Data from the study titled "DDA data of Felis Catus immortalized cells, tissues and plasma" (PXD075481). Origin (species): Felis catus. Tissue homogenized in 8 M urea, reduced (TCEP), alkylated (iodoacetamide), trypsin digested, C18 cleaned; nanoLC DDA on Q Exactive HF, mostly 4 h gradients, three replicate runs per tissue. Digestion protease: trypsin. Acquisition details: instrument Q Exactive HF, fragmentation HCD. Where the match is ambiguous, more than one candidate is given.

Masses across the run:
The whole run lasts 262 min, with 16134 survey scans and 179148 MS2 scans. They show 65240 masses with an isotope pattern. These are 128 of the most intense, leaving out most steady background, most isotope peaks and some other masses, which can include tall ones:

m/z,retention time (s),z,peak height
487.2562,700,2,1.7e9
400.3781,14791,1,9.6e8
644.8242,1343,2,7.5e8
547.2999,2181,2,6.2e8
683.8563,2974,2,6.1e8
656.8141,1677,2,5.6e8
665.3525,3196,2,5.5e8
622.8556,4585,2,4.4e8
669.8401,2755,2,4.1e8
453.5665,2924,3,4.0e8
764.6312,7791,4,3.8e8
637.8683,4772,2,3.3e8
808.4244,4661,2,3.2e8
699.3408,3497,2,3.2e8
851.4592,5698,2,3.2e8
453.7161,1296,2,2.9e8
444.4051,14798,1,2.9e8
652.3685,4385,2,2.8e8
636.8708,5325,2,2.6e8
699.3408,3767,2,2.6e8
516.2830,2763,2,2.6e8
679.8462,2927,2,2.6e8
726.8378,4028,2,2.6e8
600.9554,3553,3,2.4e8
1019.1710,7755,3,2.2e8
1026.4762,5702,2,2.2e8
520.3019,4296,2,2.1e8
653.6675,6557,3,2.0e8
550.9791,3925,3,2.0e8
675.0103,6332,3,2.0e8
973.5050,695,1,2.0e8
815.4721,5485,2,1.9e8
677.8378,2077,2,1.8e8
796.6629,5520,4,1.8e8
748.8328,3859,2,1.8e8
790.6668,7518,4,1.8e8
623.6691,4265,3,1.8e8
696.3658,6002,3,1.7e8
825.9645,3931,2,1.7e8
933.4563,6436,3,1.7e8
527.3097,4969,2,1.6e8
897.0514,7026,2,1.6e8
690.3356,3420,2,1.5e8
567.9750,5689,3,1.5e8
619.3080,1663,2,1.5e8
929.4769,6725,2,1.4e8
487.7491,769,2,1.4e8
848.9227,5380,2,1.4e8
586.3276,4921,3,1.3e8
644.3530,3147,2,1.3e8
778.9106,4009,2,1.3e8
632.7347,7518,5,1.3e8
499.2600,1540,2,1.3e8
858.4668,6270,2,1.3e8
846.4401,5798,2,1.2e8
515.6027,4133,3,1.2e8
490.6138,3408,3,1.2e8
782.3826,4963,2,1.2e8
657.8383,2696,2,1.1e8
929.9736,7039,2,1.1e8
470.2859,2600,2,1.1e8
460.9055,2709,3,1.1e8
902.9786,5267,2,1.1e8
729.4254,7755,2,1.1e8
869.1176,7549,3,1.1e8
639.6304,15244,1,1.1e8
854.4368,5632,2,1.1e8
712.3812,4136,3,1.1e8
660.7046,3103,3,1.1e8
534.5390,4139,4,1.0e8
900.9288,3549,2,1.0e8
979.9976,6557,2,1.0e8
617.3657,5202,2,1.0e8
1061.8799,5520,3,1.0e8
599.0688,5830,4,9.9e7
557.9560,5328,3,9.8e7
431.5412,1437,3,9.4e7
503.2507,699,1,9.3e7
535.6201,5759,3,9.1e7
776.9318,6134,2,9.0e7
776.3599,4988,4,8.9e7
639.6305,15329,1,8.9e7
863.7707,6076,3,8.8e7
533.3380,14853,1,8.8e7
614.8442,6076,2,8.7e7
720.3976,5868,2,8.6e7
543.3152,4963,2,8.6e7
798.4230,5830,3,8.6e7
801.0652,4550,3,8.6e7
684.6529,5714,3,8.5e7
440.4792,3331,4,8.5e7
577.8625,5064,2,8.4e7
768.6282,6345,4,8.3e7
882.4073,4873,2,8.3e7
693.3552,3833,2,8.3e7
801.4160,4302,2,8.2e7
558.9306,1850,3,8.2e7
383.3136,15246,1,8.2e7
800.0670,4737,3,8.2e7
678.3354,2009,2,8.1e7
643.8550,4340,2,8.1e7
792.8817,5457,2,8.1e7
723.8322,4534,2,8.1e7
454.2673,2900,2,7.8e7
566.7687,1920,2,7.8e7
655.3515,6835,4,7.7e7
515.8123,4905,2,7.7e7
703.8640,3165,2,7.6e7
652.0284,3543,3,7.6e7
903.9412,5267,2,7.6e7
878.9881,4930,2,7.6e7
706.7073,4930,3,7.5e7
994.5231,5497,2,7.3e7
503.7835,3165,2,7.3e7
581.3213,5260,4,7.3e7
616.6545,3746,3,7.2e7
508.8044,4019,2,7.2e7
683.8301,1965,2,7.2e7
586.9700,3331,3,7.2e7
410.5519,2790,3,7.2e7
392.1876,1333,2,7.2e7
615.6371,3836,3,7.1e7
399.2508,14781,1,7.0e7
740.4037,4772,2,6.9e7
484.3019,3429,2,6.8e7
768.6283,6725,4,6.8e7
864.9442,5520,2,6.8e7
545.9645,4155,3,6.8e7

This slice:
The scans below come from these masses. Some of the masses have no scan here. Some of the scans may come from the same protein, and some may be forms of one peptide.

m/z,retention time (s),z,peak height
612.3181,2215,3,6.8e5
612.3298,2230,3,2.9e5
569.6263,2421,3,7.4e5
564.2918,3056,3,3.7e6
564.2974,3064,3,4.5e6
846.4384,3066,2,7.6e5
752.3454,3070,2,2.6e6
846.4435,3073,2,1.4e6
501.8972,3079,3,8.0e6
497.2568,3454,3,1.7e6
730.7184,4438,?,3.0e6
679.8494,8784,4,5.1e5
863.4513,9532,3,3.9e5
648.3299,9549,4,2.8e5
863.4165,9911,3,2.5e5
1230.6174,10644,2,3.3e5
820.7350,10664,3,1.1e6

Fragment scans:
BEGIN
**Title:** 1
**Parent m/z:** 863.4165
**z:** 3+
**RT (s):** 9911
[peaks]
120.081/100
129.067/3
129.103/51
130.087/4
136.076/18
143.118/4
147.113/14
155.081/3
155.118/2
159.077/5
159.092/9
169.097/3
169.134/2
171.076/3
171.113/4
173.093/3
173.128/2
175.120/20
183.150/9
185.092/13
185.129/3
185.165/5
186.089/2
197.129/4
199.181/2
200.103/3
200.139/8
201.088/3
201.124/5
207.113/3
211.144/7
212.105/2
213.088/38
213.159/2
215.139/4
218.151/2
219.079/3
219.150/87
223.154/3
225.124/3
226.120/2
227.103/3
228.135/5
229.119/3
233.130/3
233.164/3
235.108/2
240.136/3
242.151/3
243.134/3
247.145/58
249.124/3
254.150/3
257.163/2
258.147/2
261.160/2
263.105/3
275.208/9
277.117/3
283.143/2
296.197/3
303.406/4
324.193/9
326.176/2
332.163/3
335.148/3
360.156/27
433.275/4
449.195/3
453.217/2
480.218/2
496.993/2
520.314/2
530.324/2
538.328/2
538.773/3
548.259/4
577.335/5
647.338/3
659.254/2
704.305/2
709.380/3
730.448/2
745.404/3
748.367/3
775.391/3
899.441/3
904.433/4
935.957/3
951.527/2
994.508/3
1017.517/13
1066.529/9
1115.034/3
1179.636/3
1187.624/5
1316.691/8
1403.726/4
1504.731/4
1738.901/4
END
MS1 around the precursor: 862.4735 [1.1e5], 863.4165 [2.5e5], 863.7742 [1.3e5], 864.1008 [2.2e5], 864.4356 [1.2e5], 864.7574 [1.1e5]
Interpretation: FVIPDFMSFTSHIDELFESAKK
Probability correct: 90%
Runners-up: none in contention
From: glutaminase (GLS, A0ABI7ZHV7)
Assignments: 120.081 -> immonium F; 129.103 -> y1-H2O; 130.087 -> y1-NH3; 147.113 -> y1; 159.077 -> int. SA; 183.150 -> int. IP-CO; 185.092 -> int. PD-CO; 185.165 -> int. VI-CO; 200.139 -> int. AK; 201.124 -> int. ID-CO; 207.113 -> int. SF-CO; 211.144 -> int. IP; 213.088 -> int. PD; 213.159 -> int. VI; 215.139 -> int. EL-CO; 219.079 -> int. MS; 219.150 -> a2; 225.124 -> int. EL-H2O; 229.119 -> int. ID; 233.164 -> int. LF-CO; 235.108 -> int. SF; 243.134 -> int. EL; 247.145 -> b2; 249.124 -> int. FT; 261.160 -> int. LF; 263.105 -> int. DF; 275.208 -> y2; 277.117 -> int. FE; 360.156 -> int. PDF; 433.275 -> y4; 709.380 -> y6; 951.527 -> y8; 1066.529 -> y9; 1115.034 -> y19^2+; 1179.636 -> y10; 1316.691 -> y11; 1403.726 -> y12; 1504.731 -> b13-H2O

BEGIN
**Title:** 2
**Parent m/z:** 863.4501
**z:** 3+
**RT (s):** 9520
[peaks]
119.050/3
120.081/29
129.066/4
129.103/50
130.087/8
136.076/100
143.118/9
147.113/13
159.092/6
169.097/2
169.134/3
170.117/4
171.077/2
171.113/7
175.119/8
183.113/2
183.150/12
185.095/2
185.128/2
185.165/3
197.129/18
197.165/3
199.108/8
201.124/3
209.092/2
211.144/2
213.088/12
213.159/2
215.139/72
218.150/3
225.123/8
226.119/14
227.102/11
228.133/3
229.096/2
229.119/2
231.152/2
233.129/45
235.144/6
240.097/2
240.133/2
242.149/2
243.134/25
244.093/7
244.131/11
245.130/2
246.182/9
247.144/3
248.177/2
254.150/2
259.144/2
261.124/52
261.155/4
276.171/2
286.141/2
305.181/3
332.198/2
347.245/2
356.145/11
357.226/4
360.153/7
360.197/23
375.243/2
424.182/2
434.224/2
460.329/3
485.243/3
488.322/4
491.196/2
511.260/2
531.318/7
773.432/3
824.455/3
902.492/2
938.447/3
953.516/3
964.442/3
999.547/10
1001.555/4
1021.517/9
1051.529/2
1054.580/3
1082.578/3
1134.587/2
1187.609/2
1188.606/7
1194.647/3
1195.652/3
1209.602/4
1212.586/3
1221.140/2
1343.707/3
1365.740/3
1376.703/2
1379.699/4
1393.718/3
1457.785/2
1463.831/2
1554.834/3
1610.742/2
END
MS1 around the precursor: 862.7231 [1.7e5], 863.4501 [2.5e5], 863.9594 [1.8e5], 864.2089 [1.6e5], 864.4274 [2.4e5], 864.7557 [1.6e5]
Interpretation: KFVIPDFMSFTSHIDELFESAK
Probability correct: 90%
Runners-up: none in contention
From: glutaminase (GLS, A0ABI7ZHV7)
Assignments: 120.081 -> immonium F; 129.103 -> y1-H2O; 130.087 -> y1-NH3; 147.113 -> y1; 201.124 -> y2-NH3; 218.150 -> y2; 248.177 -> a2; 259.144 -> b2-NH3; 276.171 -> b2; 305.181 -> y3; 347.245 -> a3; 357.226 -> b3-H2O; 375.243 -> b3; 434.224 -> y4; 460.329 -> a4; 488.322 -> b4; 938.447 -> y8; 1051.529 -> y9; 1212.586 -> b21-H2O^2+

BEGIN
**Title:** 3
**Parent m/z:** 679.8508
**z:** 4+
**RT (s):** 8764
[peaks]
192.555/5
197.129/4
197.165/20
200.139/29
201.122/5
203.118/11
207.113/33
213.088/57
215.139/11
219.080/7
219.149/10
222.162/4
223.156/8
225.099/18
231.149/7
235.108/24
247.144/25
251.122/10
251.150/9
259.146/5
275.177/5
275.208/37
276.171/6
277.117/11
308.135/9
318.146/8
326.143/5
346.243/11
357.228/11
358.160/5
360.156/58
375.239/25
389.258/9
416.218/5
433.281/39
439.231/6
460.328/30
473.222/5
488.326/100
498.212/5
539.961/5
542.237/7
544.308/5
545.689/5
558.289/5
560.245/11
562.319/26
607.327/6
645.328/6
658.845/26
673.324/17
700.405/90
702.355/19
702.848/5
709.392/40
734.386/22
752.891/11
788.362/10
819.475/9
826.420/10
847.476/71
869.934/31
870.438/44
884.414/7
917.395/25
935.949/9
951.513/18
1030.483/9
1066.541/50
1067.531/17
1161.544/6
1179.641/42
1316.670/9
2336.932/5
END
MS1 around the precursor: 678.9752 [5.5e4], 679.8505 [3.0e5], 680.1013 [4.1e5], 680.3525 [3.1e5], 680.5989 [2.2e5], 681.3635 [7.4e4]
Against scan 2, this peptide measures about 128.05 Da heavier. Shared peaks include that scan's b2, b3 and b4.
Interpretation: KFVIPDFMSFTSHIDELFESAKK
Probability correct: 99%
Runners-up: none in contention
From: glutaminase (GLS, A0ABI7ZHV7)
Assignments: 200.139 -> int. AK; 207.113 -> int. SF-CO; 213.088 -> int. PD; 219.080 -> int. MS; 219.149 -> int. FV-CO; 223.156 -> int. HI-CO; 225.099 -> int. SH; 235.108 -> int. SF; 247.144 -> int. FV; 251.150 -> int. HI; 259.146 -> b2-NH3; 275.208 -> y2; 276.171 -> b2; 277.117 -> int. FE; 308.135 -> int. TSH-H2O; 326.143 -> int. TSH; 346.243 -> y3; 357.228 -> b3-H2O; 358.160 -> int. IDE; 360.156 -> int. PDF; 375.239 -> b3; 433.281 -> y4; 439.231 -> int. TSHI; 460.328 -> a4; 488.326 -> b4; 544.308 -> y5-H2O; 562.319 -> y5; 658.845 -> y11^2+; 700.405 -> b6; 702.355 -> y12^2+; 709.392 -> y6; 752.891 -> y13^2+; 819.475 -> a7; 826.420 -> y14^2+; 847.476 -> b7; 869.934 -> y15^2+; 870.438 -> y15^2+ 13C; 951.513 -> y8; 1066.541 -> y9; 1179.641 -> y10; 1316.670 -> y11

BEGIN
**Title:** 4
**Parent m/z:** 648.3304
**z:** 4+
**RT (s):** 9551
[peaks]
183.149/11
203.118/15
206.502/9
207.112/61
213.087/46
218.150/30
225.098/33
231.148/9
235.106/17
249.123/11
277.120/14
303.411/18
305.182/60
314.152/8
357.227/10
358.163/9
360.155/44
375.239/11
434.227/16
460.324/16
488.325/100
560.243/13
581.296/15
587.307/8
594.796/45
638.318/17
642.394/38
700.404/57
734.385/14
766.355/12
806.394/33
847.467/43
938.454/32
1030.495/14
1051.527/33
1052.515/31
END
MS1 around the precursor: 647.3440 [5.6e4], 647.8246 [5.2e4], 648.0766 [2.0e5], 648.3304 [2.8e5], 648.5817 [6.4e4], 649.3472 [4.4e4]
Interpretation: KFVIPDFMSFTSHIDELFESAK isolated at M+2
Probability correct: 99%
Runners-up: none in contention
From: glutaminase (GLS, A0ABI7ZHV7)
Assignments: 207.112 -> int. SF-CO; 213.087 -> int. PD; 218.150 -> y2; 225.098 -> int. SH; 235.106 -> int. SF; 249.123 -> int. FT; 277.120 -> int. FE; 305.182 -> y3; 357.227 -> b3-H2O; 358.163 -> int. IDE; 360.155 -> int. PDF; 375.239 -> b3; 434.227 -> y4; 488.325 -> b4; 581.296 -> y5; 594.796 -> y10^2+; 638.318 -> y11^2+; 700.404 -> b6; 806.394 -> y7-NH3; 847.467 -> b7; 938.454 -> y8; 1051.527 -> y9

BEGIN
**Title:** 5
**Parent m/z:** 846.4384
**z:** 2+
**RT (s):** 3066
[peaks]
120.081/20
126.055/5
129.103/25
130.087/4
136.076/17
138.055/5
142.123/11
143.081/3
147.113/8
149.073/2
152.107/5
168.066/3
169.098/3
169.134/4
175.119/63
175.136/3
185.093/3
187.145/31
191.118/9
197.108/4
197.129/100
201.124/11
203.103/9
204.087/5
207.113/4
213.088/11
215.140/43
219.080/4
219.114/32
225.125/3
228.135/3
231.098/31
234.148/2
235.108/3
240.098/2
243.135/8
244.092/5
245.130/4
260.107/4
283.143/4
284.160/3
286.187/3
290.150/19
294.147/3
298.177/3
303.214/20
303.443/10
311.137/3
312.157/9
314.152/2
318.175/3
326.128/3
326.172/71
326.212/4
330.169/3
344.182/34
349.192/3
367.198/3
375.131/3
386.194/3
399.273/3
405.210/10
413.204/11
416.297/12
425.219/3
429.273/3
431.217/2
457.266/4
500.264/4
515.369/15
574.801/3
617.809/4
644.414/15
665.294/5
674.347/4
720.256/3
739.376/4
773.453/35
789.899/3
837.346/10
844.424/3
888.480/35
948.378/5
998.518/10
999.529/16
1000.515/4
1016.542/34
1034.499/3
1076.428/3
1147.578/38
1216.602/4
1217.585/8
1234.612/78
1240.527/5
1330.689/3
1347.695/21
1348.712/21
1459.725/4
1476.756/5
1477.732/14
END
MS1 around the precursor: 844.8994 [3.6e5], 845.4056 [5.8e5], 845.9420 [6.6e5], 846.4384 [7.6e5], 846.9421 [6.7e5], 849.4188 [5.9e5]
Interpretation: LTELSMQDEEVIKR isolated at M+1
Probability correct: 99%
Runners-up: none in contention
From: Mitochondrial import inner membrane translocase subunit (TIMM10, A0ABI7ZAG0)
Assignments: 175.119 -> y1; 187.145 -> a2; 197.129 -> b2-H2O; 201.124 -> int. LS; 203.103 -> int. TE-CO; 213.088 -> int. TE-H2O; 215.140 -> b2; 219.080 -> int. SM; 225.125 -> int. EL-H2O; 231.098 -> int. TE; 243.135 -> int. EL; 244.092 -> int. QD; 260.107 -> int. MQ; 286.187 -> y2-NH3; 303.214 -> y2; 312.157 -> int. ELS-H2O; 326.172 -> b3-H2O; 330.169 -> int. ELS; 344.182 -> b3; 375.131 -> int. MQD; 399.273 -> y3-NH3; 416.297 -> y3; 429.273 -> a4; 431.217 -> int. TELS; 457.266 -> b4; 500.264 -> y8-NH3^2+; 515.369 -> y4; 617.809 -> y10^2+; 644.414 -> y5; 674.347 -> y11^2+; 773.453 -> y6; 888.480 -> y7; 1016.542 -> y8; 1147.578 -> y9; 1216.602 -> y10-H2O; 1217.585 -> y10-NH3; 1234.612 -> y10; 1347.695 -> y11; 1459.725 -> y12-NH3

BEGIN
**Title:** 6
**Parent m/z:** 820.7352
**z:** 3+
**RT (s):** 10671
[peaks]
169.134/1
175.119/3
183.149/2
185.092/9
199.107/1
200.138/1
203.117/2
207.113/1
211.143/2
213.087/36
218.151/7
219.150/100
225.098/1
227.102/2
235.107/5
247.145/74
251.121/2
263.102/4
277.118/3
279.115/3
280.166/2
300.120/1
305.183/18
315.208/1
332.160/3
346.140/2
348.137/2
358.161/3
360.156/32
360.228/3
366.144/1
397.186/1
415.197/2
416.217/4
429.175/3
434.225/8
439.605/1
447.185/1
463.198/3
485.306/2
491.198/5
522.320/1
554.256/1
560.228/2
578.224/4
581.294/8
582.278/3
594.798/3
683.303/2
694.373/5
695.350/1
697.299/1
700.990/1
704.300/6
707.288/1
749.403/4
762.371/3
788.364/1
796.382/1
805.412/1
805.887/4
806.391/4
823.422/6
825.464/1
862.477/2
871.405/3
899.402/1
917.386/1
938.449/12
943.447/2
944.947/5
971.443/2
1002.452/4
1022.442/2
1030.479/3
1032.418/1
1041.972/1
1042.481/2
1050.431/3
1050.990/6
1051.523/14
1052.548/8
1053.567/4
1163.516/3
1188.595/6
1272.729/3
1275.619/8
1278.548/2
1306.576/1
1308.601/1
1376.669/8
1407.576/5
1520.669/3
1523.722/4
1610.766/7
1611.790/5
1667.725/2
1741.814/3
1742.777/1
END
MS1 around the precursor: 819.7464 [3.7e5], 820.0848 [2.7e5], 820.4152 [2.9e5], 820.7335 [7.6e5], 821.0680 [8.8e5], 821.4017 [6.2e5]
Against scan 2, the neutral mass is about 128.14 Da lighter. Recurring here: that scan's y2, y3, y4, y8 and y9.
Interpretation: FVIPDFMSFTSHIDELFESAK
Probability correct: 99%
Runners-up: none in contention
From: glutaminase (GLS, A0ABI7ZHV7)
Assignments: 183.149 -> int. IP-CO; 185.092 -> int. PD-CO; 200.138 -> y2-H2O; 207.113 -> int. SF-CO; 211.143 -> int. IP; 213.087 -> int. PD; 218.151 -> y2; 219.150 -> a2; 225.098 -> int. SH; 235.107 -> int. SF; 247.145 -> b2; 251.121 -> int. FM-CO; 263.102 -> int. DF; 277.118 -> int. FE; 279.115 -> int. FM; 305.183 -> y3; 358.161 -> int. IDE; 360.156 -> int. PDF; 360.228 -> b3; 416.217 -> y4-H2O; 434.225 -> y4; 491.198 -> int. PDFM; 578.224 -> int. PDFMS; 581.294 -> y5; 594.798 -> y10^2+; 694.373 -> y6; 700.990 -> y18^3+; 762.371 -> y13^2+; 805.412 -> y7-H2O; 805.887 -> y14^2+; 806.391 -> y7-NH3; 823.422 -> y7; 871.405 -> y15^2+; 938.449 -> y8; 944.947 -> y16^2+; 1002.452 -> y17^2+; 1041.972 -> y18-H2O^2+; 1042.481 -> y18-NH3^2+; 1050.990 -> y18^2+; 1051.523 -> y9; 1188.595 -> y10; 1275.619 -> y11; 1376.669 -> y12; 1523.722 -> y13; 1610.766 -> y14; 1741.814 -> y15

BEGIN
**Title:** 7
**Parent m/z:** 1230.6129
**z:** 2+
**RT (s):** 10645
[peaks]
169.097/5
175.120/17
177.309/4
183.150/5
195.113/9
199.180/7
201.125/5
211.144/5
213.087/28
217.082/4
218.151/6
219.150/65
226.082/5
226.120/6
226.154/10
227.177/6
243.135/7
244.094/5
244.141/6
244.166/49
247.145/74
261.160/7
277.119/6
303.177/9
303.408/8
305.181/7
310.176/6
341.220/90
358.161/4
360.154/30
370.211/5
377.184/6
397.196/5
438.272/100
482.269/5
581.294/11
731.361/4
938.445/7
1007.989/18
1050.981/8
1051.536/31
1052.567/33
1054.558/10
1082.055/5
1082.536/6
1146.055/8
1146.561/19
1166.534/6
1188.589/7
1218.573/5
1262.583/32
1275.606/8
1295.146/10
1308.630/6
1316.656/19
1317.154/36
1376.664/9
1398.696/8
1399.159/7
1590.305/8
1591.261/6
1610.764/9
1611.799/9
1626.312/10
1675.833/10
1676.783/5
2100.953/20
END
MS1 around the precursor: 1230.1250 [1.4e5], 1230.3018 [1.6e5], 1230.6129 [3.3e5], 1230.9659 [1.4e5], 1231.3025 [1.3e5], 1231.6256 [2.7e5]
The same neutral mass as scan 6, in a different charge state and at about the same time. Shared peaks include that scan's y5, y8, y9, y10, y11, y12, y14 and y18^2+.
Interpretation: FVIPDFMSFTSHIDELFESAK
Probability correct: 99%
Runners-up: none in contention
From: glutaminase (GLS, A0ABI7ZHV7)
Assignments: 201.125 -> y2-NH3; 218.151 -> y2; 219.150 -> a2; 247.145 -> b2; 305.181 -> y3; 358.161 -> int. IDE; 360.154 -> int. PDF; 581.294 -> y5; 938.445 -> y8; 1050.981 -> y18^2+; 1051.536 -> y9; 1188.589 -> y10; 1275.606 -> y11; 1376.664 -> y12; 1610.764 -> y14; 2100.953 -> y18

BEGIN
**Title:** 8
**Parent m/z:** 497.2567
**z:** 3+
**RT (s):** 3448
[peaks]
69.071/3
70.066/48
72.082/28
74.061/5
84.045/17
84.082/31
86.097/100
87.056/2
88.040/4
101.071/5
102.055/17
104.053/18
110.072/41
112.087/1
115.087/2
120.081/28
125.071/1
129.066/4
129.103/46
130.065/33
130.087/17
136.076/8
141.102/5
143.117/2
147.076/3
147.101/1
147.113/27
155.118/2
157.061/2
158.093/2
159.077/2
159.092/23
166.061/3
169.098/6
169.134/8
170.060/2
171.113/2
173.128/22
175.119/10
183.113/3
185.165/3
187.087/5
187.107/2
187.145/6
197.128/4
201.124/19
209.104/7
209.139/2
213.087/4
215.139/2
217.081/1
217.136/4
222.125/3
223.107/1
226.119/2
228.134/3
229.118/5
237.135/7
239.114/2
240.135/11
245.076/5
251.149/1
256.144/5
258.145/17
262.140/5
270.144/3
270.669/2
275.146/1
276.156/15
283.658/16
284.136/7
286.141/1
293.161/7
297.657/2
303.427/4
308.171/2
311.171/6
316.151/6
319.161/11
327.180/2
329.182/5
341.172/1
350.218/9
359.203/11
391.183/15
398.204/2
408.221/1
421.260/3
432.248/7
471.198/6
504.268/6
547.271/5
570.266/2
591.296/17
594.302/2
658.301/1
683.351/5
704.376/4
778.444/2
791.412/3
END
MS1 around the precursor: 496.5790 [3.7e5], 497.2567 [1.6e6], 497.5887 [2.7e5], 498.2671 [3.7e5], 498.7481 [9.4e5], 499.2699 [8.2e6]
Interpretation: EKAPWSSLSIDEK
Probability correct: 99%
Runners-up: none in contention
From: Cytochrome c oxidase subunit 4 (COX4I1, A0ABI7WGZ5)
Assignments: 70.066 -> immonium P; 74.061 -> y1^2+; 84.045 -> immonium E-H2O; 84.082 -> immonium K-NH3; 86.097 -> immonium L/I; 88.040 -> immonium D; 102.055 -> a1; 129.103 -> y1-H2O; 130.065 -> y2-NH3^2+; 130.087 -> y1-NH3; 141.102 -> int. AP-CO; 147.113 -> y1; 159.092 -> immonium W; 169.098 -> int. AP; 173.128 -> int. SL-CO; 183.113 -> int. SL-H2O; 187.087 -> y3-H2O^2+; 201.124 -> int. SL; 217.081 -> int. DE-CO; 229.118 -> int. ID; 240.135 -> b2-H2O; 245.076 -> int. DE; 258.145 -> b2; 276.156 -> y2; 297.657 -> b5-H2O^2+; 311.171 -> b3-H2O; 316.151 -> int. SID; 329.182 -> b3; 341.172 -> b6-H2O^2+; 391.183 -> y3; 408.221 -> b4-H2O; 504.268 -> y4; 591.296 -> y5; 594.302 -> b5-H2O; 704.376 -> y6; 791.412 -> y7
Likely interfering peptide: IVHAFDMEDLGDK (3+), giving 262.140 -> y2; 319.161 -> y3; 350.218 -> b3; 421.260 -> b4; 432.248 -> y4; 547.271 -> y5; 683.351 -> b6

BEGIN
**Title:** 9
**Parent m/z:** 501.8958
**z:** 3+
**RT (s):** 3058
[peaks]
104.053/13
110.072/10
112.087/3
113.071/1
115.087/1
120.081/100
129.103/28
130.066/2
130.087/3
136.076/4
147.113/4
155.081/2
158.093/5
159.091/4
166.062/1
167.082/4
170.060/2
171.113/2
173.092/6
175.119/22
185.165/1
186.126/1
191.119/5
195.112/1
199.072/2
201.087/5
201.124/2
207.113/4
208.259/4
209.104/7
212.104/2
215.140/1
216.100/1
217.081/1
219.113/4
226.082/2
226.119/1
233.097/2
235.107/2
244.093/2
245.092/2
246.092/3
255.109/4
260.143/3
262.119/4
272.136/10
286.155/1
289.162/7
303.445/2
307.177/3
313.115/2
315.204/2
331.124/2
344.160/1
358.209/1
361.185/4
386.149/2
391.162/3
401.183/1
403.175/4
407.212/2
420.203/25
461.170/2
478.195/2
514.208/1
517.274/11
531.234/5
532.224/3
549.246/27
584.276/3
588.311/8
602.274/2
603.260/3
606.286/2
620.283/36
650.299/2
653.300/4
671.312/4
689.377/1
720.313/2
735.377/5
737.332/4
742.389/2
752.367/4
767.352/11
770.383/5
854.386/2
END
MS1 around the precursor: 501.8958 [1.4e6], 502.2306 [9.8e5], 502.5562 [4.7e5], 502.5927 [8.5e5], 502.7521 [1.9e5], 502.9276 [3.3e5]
Interpretation: MKFNESFAEMNR
Probability correct: 99%
Runners-up: none in contention
From: Cytochrome c oxidase subunit 4 (COX4I1, A0ABI7WGZ5)
Assignments: 104.053 -> immonium M; 112.087 -> immonium R-NH3; 120.081 -> immonium F; 158.093 -> y1-NH3; 173.092 -> int. AE-CO; 175.119 -> y1; 191.119 -> int. FA-CO; 199.072 -> int. ES-H2O; 201.087 -> int. AE; 207.113 -> int. SF-CO; 216.100 -> int. NE-CO; 217.081 -> int. ES; 219.113 -> int. FA; 226.082 -> int. NE-H2O; 235.107 -> int. SF; 244.093 -> int. NE; 246.092 -> int. MN; 260.143 -> b2; 262.119 -> int. FN; 272.136 -> y2-NH3; 289.162 -> y2; 313.115 -> int. NES-H2O; 331.124 -> int. NES; 391.162 -> int. FNE; 403.175 -> y3-NH3; 407.212 -> b3; 420.203 -> y3; 478.195 -> int. FNES; 531.234 -> y4-H2O; 532.224 -> y4-NH3; 549.246 -> y4; 602.274 -> y5-H2O; 603.260 -> y5-NH3; 620.283 -> y5; 650.299 -> b5; 737.332 -> b6; 767.352 -> y6; 854.386 -> y7

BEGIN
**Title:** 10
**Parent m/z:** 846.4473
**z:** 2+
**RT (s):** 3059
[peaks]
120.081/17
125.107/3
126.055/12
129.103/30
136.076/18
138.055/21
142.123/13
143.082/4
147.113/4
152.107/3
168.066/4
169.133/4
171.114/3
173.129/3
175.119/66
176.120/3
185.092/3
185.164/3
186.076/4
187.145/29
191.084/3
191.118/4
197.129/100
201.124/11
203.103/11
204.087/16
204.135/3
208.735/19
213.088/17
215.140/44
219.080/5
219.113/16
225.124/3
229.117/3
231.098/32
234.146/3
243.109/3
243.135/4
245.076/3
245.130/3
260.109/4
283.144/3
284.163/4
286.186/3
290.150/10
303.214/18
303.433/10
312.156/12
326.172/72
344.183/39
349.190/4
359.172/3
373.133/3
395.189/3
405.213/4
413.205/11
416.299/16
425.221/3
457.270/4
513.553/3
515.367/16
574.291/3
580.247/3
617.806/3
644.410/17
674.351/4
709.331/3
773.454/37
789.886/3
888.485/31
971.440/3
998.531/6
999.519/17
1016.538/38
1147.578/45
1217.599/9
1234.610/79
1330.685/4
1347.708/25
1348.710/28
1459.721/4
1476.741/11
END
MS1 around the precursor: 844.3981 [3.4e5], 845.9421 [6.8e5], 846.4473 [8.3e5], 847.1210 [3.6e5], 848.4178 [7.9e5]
Interpretation: LTELSMQDEEVIKR isolated at M+1
Probability correct: 99%
Runners-up: none in contention
From: Mitochondrial import inner membrane translocase subunit (TIMM10, A0ABI7ZAG0)
Assignments: 173.129 -> int. LS-CO; 175.119 -> y1; 176.120 -> y1 13C; 187.145 -> a2; 191.084 -> int. SM-CO; 197.129 -> b2-H2O; 201.124 -> int. LS; 203.103 -> int. TE-CO; 213.088 -> int. TE-H2O; 215.140 -> b2; 219.080 -> int. SM; 225.124 -> int. EL-H2O; 229.117 -> int. EV; 231.098 -> int. TE; 243.135 -> int. EL; 245.076 -> int. DE; 260.109 -> int. MQ; 286.186 -> y2-NH3; 303.214 -> y2; 326.172 -> b3-H2O; 344.183 -> b3; 416.299 -> y3; 457.270 -> b4; 515.367 -> y4; 574.291 -> y9^2+; 617.806 -> y10^2+; 644.410 -> y5; 674.351 -> y11^2+; 773.454 -> y6; 888.485 -> y7; 998.531 -> y8-H2O; 999.519 -> y8-NH3; 1016.538 -> y8; 1147.578 -> y9; 1234.610 -> y10; 1347.708 -> y11; 1348.710 -> y11 13C; 1459.721 -> y12-NH3; 1476.741 -> y12

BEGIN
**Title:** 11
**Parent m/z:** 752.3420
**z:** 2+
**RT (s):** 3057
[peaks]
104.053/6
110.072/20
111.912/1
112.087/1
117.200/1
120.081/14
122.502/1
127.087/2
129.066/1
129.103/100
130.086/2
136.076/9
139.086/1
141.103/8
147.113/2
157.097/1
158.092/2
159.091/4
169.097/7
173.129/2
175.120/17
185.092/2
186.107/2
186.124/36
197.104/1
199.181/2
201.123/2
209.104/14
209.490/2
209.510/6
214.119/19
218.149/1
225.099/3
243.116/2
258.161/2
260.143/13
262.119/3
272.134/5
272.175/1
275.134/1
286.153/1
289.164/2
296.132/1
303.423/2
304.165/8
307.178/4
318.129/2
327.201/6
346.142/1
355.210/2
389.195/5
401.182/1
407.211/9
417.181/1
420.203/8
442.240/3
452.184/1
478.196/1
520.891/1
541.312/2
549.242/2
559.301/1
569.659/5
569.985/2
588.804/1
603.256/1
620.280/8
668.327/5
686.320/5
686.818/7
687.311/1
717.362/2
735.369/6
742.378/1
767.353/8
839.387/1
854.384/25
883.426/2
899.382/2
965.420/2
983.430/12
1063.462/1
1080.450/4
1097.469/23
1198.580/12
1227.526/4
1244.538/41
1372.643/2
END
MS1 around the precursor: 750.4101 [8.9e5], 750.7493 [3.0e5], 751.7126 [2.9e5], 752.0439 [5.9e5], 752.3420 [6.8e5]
Same neutral mass as scan 9, in a different charge state and at about the same time. Shared peaks include scan 9's b3, y1, y2, y3, y4, y5, y6 and y7.
Interpretation: MKFNESFAEMNR
Probability correct: 99%
Runners-up: none in contention
From: Cytochrome c oxidase subunit 4 (COX4I1, A0ABI7WGZ5)
Assignments: 104.053 -> immonium M; 112.087 -> immonium R-NH3; 120.081 -> immonium F; 158.092 -> y1-NH3; 175.120 -> y1; 243.116 -> b2-NH3; 260.143 -> b2; 272.134 -> y2-NH3; 289.164 -> y2; 389.195 -> b3-H2O; 407.211 -> b3; 420.203 -> y3; 478.196 -> int. FNES; 549.242 -> y4; 603.256 -> y5-NH3; 620.280 -> y5; 686.818 -> y11^2+; 767.353 -> y6; 854.384 -> y7; 965.420 -> y8-H2O; 983.430 -> y8; 1080.450 -> y9-NH3; 1097.469 -> y9; 1227.526 -> y10-NH3; 1244.538 -> y10; 1372.643 -> y11

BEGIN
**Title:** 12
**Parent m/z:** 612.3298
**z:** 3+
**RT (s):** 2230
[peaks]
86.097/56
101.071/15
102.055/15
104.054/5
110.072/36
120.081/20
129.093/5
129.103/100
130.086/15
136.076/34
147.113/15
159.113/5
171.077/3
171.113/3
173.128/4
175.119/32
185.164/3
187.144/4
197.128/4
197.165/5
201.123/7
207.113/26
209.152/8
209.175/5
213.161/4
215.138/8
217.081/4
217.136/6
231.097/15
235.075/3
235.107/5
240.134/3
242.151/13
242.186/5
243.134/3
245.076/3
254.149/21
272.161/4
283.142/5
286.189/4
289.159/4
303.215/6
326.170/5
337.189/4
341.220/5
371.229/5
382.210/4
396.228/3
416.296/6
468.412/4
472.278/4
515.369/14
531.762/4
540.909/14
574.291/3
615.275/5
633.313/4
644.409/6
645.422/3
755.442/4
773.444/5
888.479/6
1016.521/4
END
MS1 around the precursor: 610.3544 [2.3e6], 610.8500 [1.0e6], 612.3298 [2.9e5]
Interpretation: KLTELSM[+15.9949]QDEEVIKR
Probability correct: 99%
Runners-up: none in contention
From: Mitochondrial import inner membrane translocase subunit (TIMM10, A0ABI7ZAG0)
Assignments: 86.097 -> immonium L/I; 101.071 -> immonium Q; 102.055 -> immonium E; 104.054 -> immonium M; 175.119 -> y1; 242.186 -> b2; 286.189 -> y2-NH3; 303.215 -> y2; 416.296 -> y3; 472.278 -> b4; 515.369 -> y4; 531.762 -> b9^2+; 644.409 -> y5; 755.442 -> y6-H2O; 773.444 -> y6; 888.479 -> y7

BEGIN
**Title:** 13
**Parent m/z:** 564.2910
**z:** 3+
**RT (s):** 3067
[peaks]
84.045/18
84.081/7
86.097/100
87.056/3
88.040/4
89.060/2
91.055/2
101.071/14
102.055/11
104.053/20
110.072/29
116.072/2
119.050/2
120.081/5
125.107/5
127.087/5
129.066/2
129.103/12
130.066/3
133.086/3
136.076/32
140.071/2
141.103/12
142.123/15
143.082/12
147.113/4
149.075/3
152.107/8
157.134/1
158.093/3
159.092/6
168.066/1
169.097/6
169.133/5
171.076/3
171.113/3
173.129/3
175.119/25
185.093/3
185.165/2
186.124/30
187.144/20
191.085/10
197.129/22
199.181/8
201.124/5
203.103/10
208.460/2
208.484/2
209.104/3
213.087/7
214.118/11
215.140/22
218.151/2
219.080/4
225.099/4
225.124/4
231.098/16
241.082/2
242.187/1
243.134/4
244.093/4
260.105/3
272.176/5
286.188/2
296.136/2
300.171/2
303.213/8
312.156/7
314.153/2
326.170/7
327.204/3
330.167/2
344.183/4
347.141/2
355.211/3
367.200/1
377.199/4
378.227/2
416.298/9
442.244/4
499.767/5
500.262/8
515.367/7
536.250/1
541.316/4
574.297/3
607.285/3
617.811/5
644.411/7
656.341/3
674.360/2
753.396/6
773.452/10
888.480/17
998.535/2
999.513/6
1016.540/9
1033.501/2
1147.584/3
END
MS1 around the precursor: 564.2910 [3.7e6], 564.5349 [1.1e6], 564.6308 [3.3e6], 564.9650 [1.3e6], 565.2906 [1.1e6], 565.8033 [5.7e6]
Relative to scan 12, the neutral mass is about 144.12 Da lighter. Recurring here: scan 12's y1, y2, y3, y4, y5, y6 and y7.
Interpretation: LTELSMQDEEVIKR
Probability correct: 99%
Runners-up: none in contention
From: Mitochondrial import inner membrane translocase subunit (TIMM10, A0ABI7ZAG0)
Assignments: 84.045 -> immonium E-H2O; 84.081 -> immonium K-NH3; 86.097 -> immonium L/I; 88.040 -> immonium D; 101.071 -> immonium Q; 102.055 -> immonium E; 104.053 -> immonium M; 158.093 -> y1-NH3; 173.129 -> int. LS-CO; 175.119 -> y1; 187.144 -> a2; 191.085 -> int. SM-CO; 197.129 -> b2-H2O; 201.124 -> int. LS; 203.103 -> int. TE-CO; 213.087 -> int. TE-H2O; 215.140 -> b2; 219.080 -> int. SM; 225.124 -> int. EL-H2O; 231.098 -> int. TE; 242.187 -> int. IK; 243.134 -> int. EL; 244.093 -> int. QD; 260.105 -> int. MQ; 286.188 -> y2-NH3; 303.213 -> y2; 312.156 -> int. ELS-H2O; 326.170 -> b3-H2O; 330.167 -> int. ELS; 344.183 -> b3; 347.141 -> int. SMQ; 378.227 -> y6-H2O^2+; 416.298 -> y3; 499.767 -> y8-H2O^2+; 500.262 -> y8-NH3^2+; 515.367 -> y4; 574.297 -> y9^2+; 617.811 -> y10^2+; 644.411 -> y5; 674.360 -> y11^2+; 773.452 -> y6; 888.480 -> y7; 998.535 -> y8-H2O; 999.513 -> y8-NH3; 1016.540 -> y8; 1147.584 -> y9
Likely interfering peptide: NVIIWGNHSSTQYPDVSHAK (4+), giving 147.113 -> y1; 214.118 -> b2; 218.151 -> y2; 327.204 -> b3; 355.211 -> y3; 442.244 -> y4; 656.341 -> y6; 753.396 -> y7

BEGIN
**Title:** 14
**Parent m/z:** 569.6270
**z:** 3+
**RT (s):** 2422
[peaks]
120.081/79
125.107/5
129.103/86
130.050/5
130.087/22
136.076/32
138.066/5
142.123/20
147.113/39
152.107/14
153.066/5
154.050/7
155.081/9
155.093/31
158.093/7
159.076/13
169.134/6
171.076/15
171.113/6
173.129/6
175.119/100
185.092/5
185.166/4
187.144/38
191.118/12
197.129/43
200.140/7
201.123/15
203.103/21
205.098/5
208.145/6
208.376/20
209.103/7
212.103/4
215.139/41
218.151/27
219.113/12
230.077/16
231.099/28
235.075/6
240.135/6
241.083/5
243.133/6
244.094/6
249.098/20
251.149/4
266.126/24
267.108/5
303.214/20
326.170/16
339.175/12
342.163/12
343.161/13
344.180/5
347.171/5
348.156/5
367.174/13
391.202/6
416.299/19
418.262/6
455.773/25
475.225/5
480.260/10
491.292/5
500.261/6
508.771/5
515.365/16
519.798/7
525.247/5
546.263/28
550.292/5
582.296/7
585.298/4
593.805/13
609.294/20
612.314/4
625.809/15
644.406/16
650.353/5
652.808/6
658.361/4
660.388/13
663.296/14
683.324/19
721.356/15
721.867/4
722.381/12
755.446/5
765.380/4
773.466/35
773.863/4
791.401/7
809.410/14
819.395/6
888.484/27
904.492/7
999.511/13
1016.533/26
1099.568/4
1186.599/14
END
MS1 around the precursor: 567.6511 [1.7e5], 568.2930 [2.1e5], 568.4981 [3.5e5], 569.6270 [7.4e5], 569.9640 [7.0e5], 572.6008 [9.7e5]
Relative to scan 13, this peptide measures about 16.01 Da heavier. Shared peaks include that scan's y1, y2, y3, y4, y5, y6, y7 and y8. Shifted by that mass, divided by the ion's charge: that scan's y9^2+ to 582.296, y10^2+ to 625.809.
Interpretation: LTELSM[+15.9949]QDEEVIKR
Probability correct: 99%
Runners-up: none in contention
From: Mitochondrial import inner membrane translocase subunit (TIMM10, A0ABI7ZAG0)
Assignments: 158.093 -> y1-NH3; 175.119 -> y1; 187.144 -> a2; 197.129 -> b2-H2O; 200.140 -> y3-NH3^2+; 215.139 -> b2; 303.214 -> y2; 326.170 -> b3-H2O; 344.180 -> b3; 416.299 -> y3; 500.261 -> y8-NH3^2+; 508.771 -> y8^2+; 515.365 -> y4; 550.292 -> y9-CH4SO^2+; 582.296 -> y9^2+; 593.805 -> y10-CH4SO^2+; 625.809 -> y10^2+; 644.406 -> y5; 755.446 -> y6-H2O; 773.466 -> y6; 791.401 -> a7; 819.395 -> b7; 888.484 -> y7; 999.511 -> y8-NH3; 1016.533 -> y8

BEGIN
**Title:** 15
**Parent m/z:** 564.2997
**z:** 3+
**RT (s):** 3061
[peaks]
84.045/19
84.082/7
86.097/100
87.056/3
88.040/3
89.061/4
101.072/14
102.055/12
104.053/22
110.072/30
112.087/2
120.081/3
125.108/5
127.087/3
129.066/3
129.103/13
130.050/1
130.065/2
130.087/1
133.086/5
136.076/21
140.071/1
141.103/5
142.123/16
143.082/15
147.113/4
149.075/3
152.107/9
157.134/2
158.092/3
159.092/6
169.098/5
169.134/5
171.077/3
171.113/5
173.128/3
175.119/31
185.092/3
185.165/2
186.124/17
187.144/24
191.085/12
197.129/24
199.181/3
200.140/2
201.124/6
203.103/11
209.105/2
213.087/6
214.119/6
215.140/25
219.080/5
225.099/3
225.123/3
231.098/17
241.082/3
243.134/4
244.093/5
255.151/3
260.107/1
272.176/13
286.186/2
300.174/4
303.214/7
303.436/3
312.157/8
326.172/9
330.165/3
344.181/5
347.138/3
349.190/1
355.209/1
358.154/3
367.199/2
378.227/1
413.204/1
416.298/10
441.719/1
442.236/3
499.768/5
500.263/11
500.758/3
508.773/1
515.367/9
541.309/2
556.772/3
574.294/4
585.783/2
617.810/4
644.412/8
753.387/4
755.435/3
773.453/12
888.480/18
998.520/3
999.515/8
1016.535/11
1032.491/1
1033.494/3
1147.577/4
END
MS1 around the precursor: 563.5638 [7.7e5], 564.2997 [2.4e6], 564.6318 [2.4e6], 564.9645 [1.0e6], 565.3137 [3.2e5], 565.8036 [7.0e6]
The same precursor as scan 13 and at about the same time. The peaks in common include that scan's y4, y5, y6, y7, y8, y9, y9^2+ and y10^2+.
Interpretation: LTELSMQDEEVIKR
Probability correct: 99%
Runners-up: none in contention
From: Mitochondrial import inner membrane translocase subunit (TIMM10, A0ABI7ZAG0)
Assignments: 84.045 -> immonium E-H2O; 84.082 -> immonium K-NH3; 86.097 -> immonium L/I; 88.040 -> immonium D; 101.072 -> immonium Q; 102.055 -> immonium E; 104.053 -> immonium M; 112.087 -> immonium R-NH3; 158.092 -> y1-NH3; 173.128 -> int. LS-CO; 175.119 -> y1; 187.144 -> a2; 191.085 -> int. SM-CO; 197.129 -> b2-H2O; 200.140 -> y3-NH3^2+; 201.124 -> int. LS; 203.103 -> int. TE-CO; 213.087 -> int. TE-H2O; 215.140 -> b2; 219.080 -> int. SM; 225.123 -> int. EL-H2O; 231.098 -> int. TE; 243.134 -> int. EL; 244.093 -> int. QD; 260.107 -> int. MQ; 286.186 -> y2-NH3; 303.214 -> y2; 312.157 -> int. ELS-H2O; 326.172 -> b3-H2O; 330.165 -> int. ELS; 344.181 -> b3; 347.138 -> int. SMQ; 378.227 -> y6-H2O^2+; 416.298 -> y3; 499.768 -> y8-H2O^2+; 500.263 -> y8-NH3^2+; 508.773 -> y8^2+; 515.367 -> y4; 574.294 -> y9^2+; 617.810 -> y10^2+; 644.412 -> y5; 755.435 -> y6-H2O; 773.453 -> y6; 888.480 -> y7; 998.520 -> y8-H2O; 999.515 -> y8-NH3; 1016.535 -> y8; 1147.577 -> y9

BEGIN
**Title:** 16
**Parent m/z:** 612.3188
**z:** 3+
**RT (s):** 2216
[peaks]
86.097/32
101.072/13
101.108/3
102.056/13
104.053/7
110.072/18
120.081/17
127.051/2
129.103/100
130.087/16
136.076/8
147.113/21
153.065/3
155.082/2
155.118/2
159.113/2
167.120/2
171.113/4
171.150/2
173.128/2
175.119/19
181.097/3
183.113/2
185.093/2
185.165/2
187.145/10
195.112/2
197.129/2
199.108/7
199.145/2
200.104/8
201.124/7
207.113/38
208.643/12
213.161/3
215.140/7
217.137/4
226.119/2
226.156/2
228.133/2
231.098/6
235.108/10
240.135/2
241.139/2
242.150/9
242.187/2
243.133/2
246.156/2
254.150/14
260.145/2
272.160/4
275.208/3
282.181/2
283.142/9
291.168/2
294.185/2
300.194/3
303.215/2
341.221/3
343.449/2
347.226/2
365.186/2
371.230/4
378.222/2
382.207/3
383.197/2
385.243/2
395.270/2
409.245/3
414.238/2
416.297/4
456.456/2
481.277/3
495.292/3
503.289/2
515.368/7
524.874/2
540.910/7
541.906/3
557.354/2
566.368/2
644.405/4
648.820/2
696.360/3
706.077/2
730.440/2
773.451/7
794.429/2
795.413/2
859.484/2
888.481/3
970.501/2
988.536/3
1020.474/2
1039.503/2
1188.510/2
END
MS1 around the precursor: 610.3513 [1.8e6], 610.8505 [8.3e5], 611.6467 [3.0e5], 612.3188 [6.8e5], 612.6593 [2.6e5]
Same precursor as scan 12 and at about the same time. Shared peaks include scan 12's b2, y1, y2, y3, y4, y5, y6 and y7.
Interpretation: KLTELSM[+15.9949]QDEEVIKR
Probability correct: 99%
Runners-up: none in contention
From: Mitochondrial import inner membrane translocase subunit (TIMM10, A0ABI7ZAG0)
Assignments: 86.097 -> immonium L/I; 101.072 -> immonium Q; 101.108 -> a1; 102.056 -> immonium E; 104.053 -> immonium M; 175.119 -> y1; 228.133 -> b4-NH3^2+; 242.187 -> b2; 303.215 -> y2; 378.222 -> y6-H2O^2+; 416.297 -> y3; 515.368 -> y4; 644.405 -> y5; 773.451 -> y6; 888.481 -> y7

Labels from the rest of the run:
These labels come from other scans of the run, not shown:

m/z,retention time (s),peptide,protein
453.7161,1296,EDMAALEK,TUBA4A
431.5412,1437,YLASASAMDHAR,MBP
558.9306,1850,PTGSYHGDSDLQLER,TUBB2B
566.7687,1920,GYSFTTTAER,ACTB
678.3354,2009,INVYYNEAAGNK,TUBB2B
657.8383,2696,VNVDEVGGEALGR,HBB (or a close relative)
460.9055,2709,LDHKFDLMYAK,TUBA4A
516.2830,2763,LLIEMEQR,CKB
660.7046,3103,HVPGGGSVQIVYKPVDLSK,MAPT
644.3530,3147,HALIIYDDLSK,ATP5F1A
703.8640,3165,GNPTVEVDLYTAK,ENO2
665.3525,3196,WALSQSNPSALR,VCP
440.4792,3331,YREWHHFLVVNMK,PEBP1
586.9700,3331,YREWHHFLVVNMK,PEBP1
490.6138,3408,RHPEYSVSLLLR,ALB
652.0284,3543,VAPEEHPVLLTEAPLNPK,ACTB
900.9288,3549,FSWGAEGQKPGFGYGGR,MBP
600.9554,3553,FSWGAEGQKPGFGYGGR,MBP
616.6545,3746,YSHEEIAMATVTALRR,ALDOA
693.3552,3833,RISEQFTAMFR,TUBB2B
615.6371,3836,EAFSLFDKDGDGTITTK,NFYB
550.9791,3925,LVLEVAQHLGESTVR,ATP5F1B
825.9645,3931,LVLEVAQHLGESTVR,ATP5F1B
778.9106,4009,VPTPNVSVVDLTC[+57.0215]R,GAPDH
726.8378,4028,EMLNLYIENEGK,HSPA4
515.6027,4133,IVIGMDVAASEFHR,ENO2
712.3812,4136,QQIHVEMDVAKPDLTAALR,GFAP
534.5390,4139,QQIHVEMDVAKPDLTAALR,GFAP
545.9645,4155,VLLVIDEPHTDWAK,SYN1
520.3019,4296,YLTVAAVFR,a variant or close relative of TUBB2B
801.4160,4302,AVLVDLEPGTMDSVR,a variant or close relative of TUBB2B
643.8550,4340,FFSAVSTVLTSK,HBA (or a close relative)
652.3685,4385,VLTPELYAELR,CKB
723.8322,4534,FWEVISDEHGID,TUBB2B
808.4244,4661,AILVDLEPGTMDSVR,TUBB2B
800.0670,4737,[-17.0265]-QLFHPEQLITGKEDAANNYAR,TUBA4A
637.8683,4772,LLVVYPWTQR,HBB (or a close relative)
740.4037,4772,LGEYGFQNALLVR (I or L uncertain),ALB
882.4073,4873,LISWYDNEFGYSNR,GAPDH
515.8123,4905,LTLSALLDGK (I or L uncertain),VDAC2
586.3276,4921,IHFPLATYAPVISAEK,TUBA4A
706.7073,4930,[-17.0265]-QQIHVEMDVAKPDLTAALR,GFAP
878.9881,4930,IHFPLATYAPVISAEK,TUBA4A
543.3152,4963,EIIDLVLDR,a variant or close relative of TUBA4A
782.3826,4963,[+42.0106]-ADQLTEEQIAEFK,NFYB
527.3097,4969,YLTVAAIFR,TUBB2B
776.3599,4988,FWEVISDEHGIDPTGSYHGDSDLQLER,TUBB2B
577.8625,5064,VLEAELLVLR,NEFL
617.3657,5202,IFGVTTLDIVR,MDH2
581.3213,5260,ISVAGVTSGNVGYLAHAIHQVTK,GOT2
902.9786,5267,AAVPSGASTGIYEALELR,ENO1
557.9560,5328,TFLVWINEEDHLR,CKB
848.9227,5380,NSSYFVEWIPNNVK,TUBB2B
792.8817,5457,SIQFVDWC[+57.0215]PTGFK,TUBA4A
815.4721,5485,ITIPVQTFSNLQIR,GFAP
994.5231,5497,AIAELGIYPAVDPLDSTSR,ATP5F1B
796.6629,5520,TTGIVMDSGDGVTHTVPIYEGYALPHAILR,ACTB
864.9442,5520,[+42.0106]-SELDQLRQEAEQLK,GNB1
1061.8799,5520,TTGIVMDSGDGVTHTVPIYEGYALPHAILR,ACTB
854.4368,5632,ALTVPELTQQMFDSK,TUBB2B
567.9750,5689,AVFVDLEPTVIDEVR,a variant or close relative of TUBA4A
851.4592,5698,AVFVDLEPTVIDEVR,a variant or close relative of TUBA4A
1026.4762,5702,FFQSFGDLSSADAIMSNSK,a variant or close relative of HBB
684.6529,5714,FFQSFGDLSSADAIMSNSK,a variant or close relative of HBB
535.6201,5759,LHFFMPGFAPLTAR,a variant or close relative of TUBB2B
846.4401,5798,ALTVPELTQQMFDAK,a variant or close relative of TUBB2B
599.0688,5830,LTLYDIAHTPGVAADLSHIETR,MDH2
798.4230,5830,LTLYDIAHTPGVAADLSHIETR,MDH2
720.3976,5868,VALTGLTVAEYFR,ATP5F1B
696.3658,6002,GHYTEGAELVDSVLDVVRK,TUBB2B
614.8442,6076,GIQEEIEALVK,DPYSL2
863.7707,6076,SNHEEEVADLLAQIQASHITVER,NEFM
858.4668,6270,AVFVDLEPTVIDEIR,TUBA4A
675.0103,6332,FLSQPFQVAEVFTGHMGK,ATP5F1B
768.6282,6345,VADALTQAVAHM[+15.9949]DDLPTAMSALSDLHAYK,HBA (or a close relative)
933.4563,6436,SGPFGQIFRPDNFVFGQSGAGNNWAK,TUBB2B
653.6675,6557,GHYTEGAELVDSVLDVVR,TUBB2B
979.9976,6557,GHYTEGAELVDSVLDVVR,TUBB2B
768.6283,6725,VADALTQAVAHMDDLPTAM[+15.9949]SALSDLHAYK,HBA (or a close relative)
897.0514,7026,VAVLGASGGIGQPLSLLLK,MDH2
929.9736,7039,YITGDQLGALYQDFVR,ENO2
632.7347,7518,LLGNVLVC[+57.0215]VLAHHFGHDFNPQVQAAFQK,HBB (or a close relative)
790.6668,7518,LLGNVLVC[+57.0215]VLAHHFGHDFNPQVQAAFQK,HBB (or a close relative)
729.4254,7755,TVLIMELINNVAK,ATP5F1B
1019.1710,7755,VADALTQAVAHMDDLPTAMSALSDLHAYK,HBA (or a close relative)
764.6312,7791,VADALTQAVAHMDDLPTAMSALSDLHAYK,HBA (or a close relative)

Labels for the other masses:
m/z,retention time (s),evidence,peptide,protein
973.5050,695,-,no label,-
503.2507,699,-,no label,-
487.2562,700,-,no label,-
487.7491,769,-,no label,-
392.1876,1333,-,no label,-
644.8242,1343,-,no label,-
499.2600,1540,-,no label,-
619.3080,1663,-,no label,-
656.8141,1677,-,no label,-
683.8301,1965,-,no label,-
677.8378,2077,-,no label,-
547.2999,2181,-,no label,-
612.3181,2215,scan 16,KLTELSM[+15.9949]QDEEVIKR,TIMM10
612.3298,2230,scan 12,KLTELSM[+15.9949]QDEEVIKR,TIMM10
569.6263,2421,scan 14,LTELSM[+15.9949]QDEEVIKR,TIMM10
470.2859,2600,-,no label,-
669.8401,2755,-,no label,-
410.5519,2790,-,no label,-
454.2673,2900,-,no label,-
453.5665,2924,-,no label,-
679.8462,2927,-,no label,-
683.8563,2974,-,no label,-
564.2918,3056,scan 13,LTELSMQDEEVIKR,TIMM10
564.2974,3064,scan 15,LTELSMQDEEVIKR,TIMM10
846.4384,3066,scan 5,LTELSMQDEEVIKR isolated at M+1,TIMM10
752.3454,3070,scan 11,MKFNESFAEMNR,COX4I1
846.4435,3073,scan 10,LTELSMQDEEVIKR isolated at M+1,TIMM10
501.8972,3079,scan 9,MKFNESFAEMNR,COX4I1
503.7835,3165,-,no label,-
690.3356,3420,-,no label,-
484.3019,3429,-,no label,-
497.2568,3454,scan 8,EKAPWSSLSIDEK,COX4I1
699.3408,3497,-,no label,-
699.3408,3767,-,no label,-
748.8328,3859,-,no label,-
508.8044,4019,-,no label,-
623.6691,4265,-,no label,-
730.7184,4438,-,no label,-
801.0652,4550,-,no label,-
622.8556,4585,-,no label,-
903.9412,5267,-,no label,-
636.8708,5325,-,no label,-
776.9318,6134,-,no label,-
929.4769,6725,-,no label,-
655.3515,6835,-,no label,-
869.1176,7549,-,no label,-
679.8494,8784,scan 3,KFVIPDFMSFTSHIDELFESAKK,GLS
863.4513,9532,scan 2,KFVIPDFMSFTSHIDELFESAK,GLS
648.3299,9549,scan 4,KFVIPDFMSFTSHIDELFESAK isolated at M+2,GLS
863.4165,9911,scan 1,FVIPDFMSFTSHIDELFESAKK,GLS
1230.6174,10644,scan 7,FVIPDFMSFTSHIDELFESAK,GLS
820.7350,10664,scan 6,FVIPDFMSFTSHIDELFESAK,GLS
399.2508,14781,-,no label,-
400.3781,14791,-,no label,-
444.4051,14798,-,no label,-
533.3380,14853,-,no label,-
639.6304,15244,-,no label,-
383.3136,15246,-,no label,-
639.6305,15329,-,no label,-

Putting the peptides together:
- Scans 1, 2, 3, 4, 6 and 7: 4 peptides of glutaminase (GLS, A0ABI7ZHV7). These scans cover residues 221-243 of its 672 residues.
- Scans 5, 10, 12, 13, 14, 15 and 16: 2 peptides of Mitochondrial import inner membrane translocase subunit (TIMM10, A0ABI7ZAG0). These scans cover residues 68-82 of its 90 residues.
- Scans 8, 9 and 11: 2 peptides of Cytochrome c oxidase subunit 4 (COX4I1, A0ABI7WGZ5). These scans cover residues 75-87 and 93-104 of its 178 residues.